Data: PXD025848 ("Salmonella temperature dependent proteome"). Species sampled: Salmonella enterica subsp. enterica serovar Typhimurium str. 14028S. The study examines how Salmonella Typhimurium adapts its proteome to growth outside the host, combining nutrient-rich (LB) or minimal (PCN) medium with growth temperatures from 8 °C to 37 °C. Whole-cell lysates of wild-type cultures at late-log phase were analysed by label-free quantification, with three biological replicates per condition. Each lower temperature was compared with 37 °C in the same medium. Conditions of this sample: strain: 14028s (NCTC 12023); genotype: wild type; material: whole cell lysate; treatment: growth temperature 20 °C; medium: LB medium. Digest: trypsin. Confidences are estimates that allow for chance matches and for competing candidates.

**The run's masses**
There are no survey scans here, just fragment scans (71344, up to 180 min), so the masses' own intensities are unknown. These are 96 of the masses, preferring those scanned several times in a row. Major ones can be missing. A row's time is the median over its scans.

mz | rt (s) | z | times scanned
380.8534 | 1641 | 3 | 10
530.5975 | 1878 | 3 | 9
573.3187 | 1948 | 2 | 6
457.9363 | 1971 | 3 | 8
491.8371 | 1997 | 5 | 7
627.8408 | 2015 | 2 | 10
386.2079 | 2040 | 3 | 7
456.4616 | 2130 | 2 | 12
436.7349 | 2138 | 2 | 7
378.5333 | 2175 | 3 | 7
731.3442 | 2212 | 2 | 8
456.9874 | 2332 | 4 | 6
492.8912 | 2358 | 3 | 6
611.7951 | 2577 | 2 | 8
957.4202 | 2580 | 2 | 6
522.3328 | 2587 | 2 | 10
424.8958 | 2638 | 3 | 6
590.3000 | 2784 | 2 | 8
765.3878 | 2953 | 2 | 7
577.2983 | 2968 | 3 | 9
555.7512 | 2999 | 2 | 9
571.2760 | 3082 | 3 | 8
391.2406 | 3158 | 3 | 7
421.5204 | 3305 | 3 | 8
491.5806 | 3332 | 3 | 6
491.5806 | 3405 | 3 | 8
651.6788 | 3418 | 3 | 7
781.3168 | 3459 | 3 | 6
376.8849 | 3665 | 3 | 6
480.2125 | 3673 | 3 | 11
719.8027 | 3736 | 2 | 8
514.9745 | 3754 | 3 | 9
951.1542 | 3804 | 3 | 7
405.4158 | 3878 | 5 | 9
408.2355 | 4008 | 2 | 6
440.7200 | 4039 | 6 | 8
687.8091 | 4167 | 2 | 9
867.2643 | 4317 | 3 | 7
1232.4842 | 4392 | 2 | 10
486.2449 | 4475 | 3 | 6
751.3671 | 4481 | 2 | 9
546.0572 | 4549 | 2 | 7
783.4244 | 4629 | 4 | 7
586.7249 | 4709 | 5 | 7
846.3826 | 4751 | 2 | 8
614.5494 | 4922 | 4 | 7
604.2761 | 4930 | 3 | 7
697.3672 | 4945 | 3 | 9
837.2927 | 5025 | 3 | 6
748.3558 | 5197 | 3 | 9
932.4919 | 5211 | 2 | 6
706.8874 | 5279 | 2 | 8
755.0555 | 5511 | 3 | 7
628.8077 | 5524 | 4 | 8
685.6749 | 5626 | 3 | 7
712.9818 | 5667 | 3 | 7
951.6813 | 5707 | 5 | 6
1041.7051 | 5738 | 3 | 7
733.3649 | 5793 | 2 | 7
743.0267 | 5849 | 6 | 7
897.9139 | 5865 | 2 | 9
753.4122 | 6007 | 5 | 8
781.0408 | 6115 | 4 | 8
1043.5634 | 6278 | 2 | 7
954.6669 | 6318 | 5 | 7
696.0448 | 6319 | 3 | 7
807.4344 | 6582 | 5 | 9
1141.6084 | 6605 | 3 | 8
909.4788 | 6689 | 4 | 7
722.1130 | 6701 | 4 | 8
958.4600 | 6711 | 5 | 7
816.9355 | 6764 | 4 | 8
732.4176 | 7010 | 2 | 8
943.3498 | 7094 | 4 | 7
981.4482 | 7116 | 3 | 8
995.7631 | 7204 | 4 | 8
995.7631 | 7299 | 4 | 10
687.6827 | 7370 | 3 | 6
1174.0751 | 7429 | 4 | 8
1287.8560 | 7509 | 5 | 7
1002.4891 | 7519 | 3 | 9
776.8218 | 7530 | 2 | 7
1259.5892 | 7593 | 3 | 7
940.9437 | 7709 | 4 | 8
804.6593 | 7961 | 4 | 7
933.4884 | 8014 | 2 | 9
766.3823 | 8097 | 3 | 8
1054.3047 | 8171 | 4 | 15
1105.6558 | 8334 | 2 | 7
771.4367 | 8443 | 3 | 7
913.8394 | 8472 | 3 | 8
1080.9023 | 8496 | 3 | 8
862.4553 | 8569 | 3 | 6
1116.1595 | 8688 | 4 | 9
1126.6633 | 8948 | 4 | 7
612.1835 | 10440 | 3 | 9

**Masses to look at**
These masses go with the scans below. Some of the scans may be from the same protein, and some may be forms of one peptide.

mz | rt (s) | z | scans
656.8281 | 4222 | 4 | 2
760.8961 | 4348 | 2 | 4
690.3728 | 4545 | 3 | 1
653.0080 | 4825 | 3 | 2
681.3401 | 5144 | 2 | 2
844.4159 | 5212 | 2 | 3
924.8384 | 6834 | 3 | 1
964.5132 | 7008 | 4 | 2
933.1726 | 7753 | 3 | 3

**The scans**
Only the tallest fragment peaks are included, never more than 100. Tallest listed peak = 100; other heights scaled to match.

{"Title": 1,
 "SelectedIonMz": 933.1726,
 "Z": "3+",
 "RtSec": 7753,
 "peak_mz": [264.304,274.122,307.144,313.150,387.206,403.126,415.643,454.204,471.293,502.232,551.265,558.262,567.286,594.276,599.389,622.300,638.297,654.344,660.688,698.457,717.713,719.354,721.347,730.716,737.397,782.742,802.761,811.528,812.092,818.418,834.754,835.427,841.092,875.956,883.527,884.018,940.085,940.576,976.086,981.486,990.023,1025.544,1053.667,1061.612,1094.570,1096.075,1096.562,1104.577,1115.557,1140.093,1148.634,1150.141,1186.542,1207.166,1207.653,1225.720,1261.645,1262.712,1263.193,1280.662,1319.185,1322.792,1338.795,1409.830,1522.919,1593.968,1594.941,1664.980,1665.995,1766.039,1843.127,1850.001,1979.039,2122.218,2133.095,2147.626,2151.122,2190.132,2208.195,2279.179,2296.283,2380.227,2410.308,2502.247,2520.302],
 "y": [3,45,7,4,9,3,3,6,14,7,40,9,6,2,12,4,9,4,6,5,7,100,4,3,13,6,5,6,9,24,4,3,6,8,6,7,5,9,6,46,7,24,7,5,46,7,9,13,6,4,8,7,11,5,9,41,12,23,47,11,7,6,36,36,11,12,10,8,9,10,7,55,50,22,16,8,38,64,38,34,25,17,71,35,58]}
Assigned peaks: y4 (471.293); y5 +K (599.389); y6 +V (698.457); y7 +L (811.528); y8 +E (940.576); y9 +I (1053.667); y11 +GD (1225.720); y12 +L (1338.795); y13 +A (1409.830); y14 +L (1522.919); y15 +A (1593.968); y16 +A (1664.980); y17 +T (1766.039); y17++ (883.527); y21 (2122.218); y21++ (1061.612); y23 +SS (2296.283); y23++ (1148.634); y25++ +ID (1262.712); b2 +C(+57.02)I (274.122); b3 +I (387.206); b4 +D (502.232); b12-H2O (1186.542); b25-H2O (2520.302); y16 iso1 (1665.995)
Best match: C(+57.02)IIDSSGDALTAALALGDIELVKPNLK
Confidence: confident
Further peaks fit a co-eluting peptide: GGTTHLGLPVFNTVREAVEATGATASVIYVPAPFC(+57.02)K, charge 4, m/z 933.49; its peaks: y2 (307.144); b5 (454.204); y4 (551.265); b6 (567.286); y5 (622.300); y6 (719.354); b8 (737.397); y7 (818.418); y8 (981.486); y9 (1094.570); b18 (1850.001); b19 (1979.039); b21 (2151.122); b23 (2279.179); b24 (2380.227)

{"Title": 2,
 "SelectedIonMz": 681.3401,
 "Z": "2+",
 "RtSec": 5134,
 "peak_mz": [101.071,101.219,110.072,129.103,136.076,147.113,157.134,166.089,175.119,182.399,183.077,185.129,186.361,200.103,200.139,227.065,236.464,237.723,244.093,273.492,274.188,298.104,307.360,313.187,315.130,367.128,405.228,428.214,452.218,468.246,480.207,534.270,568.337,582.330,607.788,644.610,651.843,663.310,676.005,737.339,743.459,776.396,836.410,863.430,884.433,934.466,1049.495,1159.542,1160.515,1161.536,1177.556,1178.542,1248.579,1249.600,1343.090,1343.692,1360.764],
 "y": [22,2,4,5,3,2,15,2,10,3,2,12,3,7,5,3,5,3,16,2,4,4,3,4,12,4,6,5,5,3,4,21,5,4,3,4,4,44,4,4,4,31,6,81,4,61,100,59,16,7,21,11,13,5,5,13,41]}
Assigned peaks: y1 +R (175.119); y2 +V (274.188); y3 +M (405.228); y4 +E (534.270); y5 +E (663.310); y6 +L (776.396); y7 +S (863.430); y8 +A (934.466); y9 +D (1049.495); y10 +Q (1177.556); y11 +A (1248.579); b2 +LA (185.129); b3 +Q (313.187); b4 +D (428.214); y10-H2O (1159.542); y10-NH3 (1160.515); a2 (157.134); int AQ (200.103); int QD (244.093); int AQD (315.130); imm Q (101.071)
Best match: LAQDASLEEMVR
Confidence: confident

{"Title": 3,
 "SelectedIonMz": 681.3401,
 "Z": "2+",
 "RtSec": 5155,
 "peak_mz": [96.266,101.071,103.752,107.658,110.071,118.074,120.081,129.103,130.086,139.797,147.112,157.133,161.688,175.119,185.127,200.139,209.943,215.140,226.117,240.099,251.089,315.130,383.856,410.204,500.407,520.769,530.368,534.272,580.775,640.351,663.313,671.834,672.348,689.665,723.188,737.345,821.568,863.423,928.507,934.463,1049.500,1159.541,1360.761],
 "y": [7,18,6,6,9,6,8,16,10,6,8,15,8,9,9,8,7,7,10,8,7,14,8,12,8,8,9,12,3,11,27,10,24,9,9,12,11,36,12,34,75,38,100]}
Same precursor as scan 2 and at about the same time. The peaks in common include that scan's b2, y1, y4, y5, y7, y8 and y9.
Assigned peaks: y1 +R (175.119); y4 +EMV (534.272); y5 +E (663.313); y7 +SL (863.423); y8 +A (934.463); y9 +D (1049.500); b2 +LA (185.127); y10-H2O (1159.541); y10-NH3++ (580.775); b4-H2O (410.204); a2 (157.133); precursor-H2O++ (672.348); int AQD (315.130); imm Q (101.071)
Best match: LAQDASLEEMVR
Confidence: confident

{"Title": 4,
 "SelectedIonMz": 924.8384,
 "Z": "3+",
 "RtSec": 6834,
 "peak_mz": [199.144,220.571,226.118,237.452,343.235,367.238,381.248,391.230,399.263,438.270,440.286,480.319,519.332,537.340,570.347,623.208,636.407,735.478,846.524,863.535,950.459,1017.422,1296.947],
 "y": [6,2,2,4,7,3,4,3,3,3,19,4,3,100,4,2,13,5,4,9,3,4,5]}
Assigned peaks: y3 +PVK (343.235); y4 +P (440.286); y5 +P (537.340); y6 +V (636.407); y7 +V (735.478); y8 +Q (863.535); b2 +VV (199.144); b4-H2O (367.238); b5-H2O (480.319); int PQ (226.118); int VVSL (399.263)
Best match: VVVSLGPQGALGIDSENC(+57.02)IQVVPPPVK
Confidence: fairly confident

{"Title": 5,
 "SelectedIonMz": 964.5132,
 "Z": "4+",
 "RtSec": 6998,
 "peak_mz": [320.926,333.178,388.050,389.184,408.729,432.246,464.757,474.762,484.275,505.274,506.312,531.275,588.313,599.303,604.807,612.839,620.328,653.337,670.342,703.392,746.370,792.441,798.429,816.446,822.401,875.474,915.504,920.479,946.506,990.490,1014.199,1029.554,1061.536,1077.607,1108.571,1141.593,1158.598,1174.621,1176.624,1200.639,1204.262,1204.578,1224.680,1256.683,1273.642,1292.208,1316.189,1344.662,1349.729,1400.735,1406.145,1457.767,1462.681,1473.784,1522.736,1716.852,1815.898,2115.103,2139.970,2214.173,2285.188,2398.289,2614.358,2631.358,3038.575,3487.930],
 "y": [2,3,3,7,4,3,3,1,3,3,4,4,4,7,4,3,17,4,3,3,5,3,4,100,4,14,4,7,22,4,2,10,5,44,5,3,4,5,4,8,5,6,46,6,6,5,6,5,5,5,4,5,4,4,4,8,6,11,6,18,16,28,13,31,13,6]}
Assigned peaks: y3 +DAK (333.178); y4 +V (432.246); y6 +ST (620.328); y8 +PV (816.446); y8++ (408.729); y9 +V (915.504); y10 +N (1029.554); y11 +E (1158.598); y12 +D (1273.642); y13 +A (1344.662); y14 +L (1457.767); y27 (2631.358); y27++ (1316.189); y37+++ (1200.639); b5 (506.312); b9 (792.441); b12 +TAI (1077.607); b13 +F (1224.680); b13++ (612.839); b23 (2115.103); b24 +V (2214.173); b25 +A (2285.188); b26 +L (2398.289); y8-H2O (798.429); y11-NH3 (1141.593); y27-NH3 (2614.358); b8-H2O (703.392); b10-H2O (875.474); b11-H2O (946.506); int PVSTV (484.275); int PVSTVD (599.303)
Best match: AIAHLGGTATAIFPAGGATGEHLVALLADENVPVSTVDAK
Confidence: fairly confident

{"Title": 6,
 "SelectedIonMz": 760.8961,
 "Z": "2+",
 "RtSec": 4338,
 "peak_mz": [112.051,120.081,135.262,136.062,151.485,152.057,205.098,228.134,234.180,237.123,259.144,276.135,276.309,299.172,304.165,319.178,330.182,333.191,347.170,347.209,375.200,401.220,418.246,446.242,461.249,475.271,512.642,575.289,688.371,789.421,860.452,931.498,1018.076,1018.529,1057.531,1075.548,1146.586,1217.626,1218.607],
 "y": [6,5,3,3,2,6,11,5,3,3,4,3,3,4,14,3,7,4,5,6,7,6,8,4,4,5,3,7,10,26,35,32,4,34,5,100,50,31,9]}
Assigned peaks: y3 +GTR (333.191); y4 +Q (461.249); y5 +N (575.289); y6 +L (688.371); y7 +T (789.421); y8 +A (860.452); y9 +A (931.498); y10 +S (1018.529); y11 +G (1075.548); y12 +A (1146.586); y13 +A (1217.626); b2 +FG (205.098); b3 +V (304.165); b4 +A (375.200); b5 +A (446.242); y2-NH3 (259.144); y11-H2O (1057.531); a4 (347.209); a5 (418.246); int LN (228.134); int GVAA (299.172); imm F (120.081)
Best match: FGVAAGSAATLNQGTR
Confidence: confident

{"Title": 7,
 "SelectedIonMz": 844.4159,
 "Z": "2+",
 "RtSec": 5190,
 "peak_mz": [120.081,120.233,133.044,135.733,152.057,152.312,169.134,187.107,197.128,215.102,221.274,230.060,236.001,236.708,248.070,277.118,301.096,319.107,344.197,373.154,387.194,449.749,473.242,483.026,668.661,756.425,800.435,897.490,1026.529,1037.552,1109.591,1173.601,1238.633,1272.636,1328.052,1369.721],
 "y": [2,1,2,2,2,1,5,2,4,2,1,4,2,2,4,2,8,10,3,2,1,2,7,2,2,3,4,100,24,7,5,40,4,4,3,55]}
Assigned peaks: y9 (800.435); y10 +P (897.490); y11 +E (1026.529); y12 +F (1173.601); y14 +PV (1369.721); b2 +C(+57.02)S (248.070); b3 +A (319.107); b2-H2O (230.060); b3-H2O (301.096); a1 (133.044); int PV-CO (169.134); int PV (197.128); int FE (277.118); int PVF (344.197); int PVFE (473.242); imm F (120.081)
Best match: C(+57.02)SAPVFEPGGGGINVAR
Confidence: fairly confident

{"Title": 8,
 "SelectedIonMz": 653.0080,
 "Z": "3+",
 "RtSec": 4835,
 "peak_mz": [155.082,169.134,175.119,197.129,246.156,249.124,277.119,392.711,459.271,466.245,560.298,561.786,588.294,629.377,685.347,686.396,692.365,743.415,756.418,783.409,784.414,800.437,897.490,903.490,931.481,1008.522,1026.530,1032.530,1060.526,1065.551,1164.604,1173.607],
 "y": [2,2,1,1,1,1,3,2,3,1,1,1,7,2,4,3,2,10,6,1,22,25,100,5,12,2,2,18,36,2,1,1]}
Compared with scan 7, the neutral mass is about 269.18 Da heavier. Shared peaks include that scan's y9, y10, y11 and y12. Moved by the same mass: scan 7's b3 to 588.294 (b5 here).
Assigned peaks: y1 +R (175.119); y2 +A (246.156); y4 +NV (459.271); y6 +GI (629.377); y7 +G (686.396); y8 +G (743.415); y9 +G (800.437); y10 +P (897.490); y11 +E (1026.530); y12 +F (1173.607); b5 (588.294); b6 +P (685.347); b7 +V (784.414); b7++ (392.711); b8 +F (931.481); b8++ (466.245); b9 +E (1060.526); y9-NH3 (783.409); y11-H2O (1008.522); a5 (560.298); a7 (756.418); a8 (903.490); a9 (1032.530); int PG (155.082); int PV-CO (169.134); int PV (197.129); int FE-CO (249.124); int FE (277.119)
Best match: LRC(+57.02)SAPVFEPGGGGINVAR
Confidence: confident

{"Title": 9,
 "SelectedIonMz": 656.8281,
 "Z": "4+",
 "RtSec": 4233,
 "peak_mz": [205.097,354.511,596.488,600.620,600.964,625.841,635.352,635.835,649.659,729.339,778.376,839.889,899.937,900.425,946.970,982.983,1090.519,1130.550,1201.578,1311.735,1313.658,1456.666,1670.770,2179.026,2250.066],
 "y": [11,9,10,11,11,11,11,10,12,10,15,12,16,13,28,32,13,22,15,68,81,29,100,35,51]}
Compared with scan 6, this peptide measures about 1103.51 Da heavier. The peaks in common include that scan's b2. Shifted by that mass: scan 6's y11 to 2179.026 (y20 here), y12 to 2250.066 (y21 here).
Assigned peaks: y14++ (839.889); y16++ +TL (946.970); y20 (2179.026); y21 +A (2250.066); b2 +FG (205.097); y23-H2O++ (1201.578)
Best match: FGVAAGSAATLNQGTRLC(+57.02)SRDDTQK
Confidence: tentative

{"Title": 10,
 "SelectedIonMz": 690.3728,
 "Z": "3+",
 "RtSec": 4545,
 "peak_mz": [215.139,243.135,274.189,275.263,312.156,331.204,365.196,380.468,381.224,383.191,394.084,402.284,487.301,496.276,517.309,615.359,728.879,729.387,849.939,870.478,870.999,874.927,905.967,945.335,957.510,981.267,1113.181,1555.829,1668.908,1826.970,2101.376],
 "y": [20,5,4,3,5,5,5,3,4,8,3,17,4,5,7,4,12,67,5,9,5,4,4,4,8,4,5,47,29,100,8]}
Assigned peaks: y3 +VRK (402.284); y4 +D (517.309); y6 +PD (729.387); y6++ (365.196); y12++ (728.879); y13 +V (1555.829); y14 +L (1668.908); y15++ +A (870.478); y16 +S (1826.970); b2 +EL (243.135); b3-H2O (312.156); b4-H2O (383.191); b5-H2O (496.276); a2 (215.139)
Best match: ELSALVNRDLTQPDDVRK
Confidence: fairly confident

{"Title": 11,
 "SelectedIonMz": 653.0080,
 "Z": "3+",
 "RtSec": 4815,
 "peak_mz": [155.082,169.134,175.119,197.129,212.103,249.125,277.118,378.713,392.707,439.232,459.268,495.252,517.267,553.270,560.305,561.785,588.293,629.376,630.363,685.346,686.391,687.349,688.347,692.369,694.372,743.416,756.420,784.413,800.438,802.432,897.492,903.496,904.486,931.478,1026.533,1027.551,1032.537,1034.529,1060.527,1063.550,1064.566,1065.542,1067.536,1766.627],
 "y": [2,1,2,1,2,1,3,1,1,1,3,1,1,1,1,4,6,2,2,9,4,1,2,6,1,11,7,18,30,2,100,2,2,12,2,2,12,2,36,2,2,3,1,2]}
The same precursor as scan 8 and at about the same time. The peaks in common include scan 8's y1, y4, y6, y7, y8, y9, y10 and y11.
Assigned peaks: y1 +R (175.119); y4 +NVA (459.268); y6 +GI (629.376); y7 +G (686.391); y8 +G (743.416); y9 +G (800.438); y10 +P (897.492); y11 +E (1026.533); b5 (588.293); b6 +P (685.346); b7 +V (784.413); b7++ (392.707); b8 +F (931.478); b9 +E (1060.527); a7 (756.420); int PG (155.082); int PV-CO (169.134); int PV (197.129); int PGG (212.103); int FE-CO (249.125); int FE (277.118); int PGGGGI (439.232)
Best match: LRC(+57.02)SAPVFEPGGGGINVAR
Confidence: confident

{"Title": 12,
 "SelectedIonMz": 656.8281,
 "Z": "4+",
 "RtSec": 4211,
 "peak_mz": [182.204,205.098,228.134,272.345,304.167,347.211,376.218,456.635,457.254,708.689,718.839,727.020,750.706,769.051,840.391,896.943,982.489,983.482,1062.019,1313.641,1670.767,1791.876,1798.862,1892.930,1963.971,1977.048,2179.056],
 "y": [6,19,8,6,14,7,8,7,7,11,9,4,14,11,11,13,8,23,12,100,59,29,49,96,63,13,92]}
Relative to scan 6, this peptide measures about 1103.51 Da heavier. Recurring here: scan 6's b2 and b3. Shifted by that mass: that scan's y6 to 1791.876 (y15 here), y7 to 1892.930 (y16 here), y8 to 1963.971 (y17 here), y11 to 2179.056 (y20 here).
Assigned peaks: y3 +TQK (376.218); y12++ (718.839); y15 +LNQ (1791.876); y16 +T (1892.930); y17 +A (1963.971); y17++ (982.489); y20 +GSA (2179.056); y20+++ (727.020); y21+++ +A (750.706); b2 +FG (205.098); b3 +V (304.167); int LN (228.134)
Best match: FGVAAGSAATLNQGTRLC(+57.02)SRDDTQK
Confidence: fairly confident

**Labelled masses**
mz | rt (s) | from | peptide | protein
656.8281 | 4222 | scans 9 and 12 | FGVAAGSAATLNQGTRLC(+57.02)SRDDTQK | pfkB
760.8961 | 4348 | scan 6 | FGVAAGSAATLNQGTR | pfkB
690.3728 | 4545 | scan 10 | ELSALVNRDLTQPDDVRK | pfkB
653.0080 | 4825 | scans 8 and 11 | LRC(+57.02)SAPVFEPGGGGINVAR | pfkB
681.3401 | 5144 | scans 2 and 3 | LAQDASLEEMVR | pfkB
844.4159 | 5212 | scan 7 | C(+57.02)SAPVFEPGGGGINVAR | pfkB
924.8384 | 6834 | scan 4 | VVVSLGPQGALGIDSENC(+57.02)IQVVPPPVK | pfkB
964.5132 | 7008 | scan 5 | AIAHLGGTATAIFPAGGATGEHLVALLADENVPVSTVDAK | pfkB
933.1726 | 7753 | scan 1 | C(+57.02)IIDSSGDALTAALALGDIELVKPNLK | pfkB

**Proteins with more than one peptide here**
- Scans 1, 2, 3, 4, 5, 6, 7, 8, 10, 11 and 12: 9 peptides of Phosphofructokinase (pfkB, A0A0F6B0R2). These scans cover residues 28-86, 163-207, 221-247 and 266-302 of its 310 residues. Scan 9 may belong here too.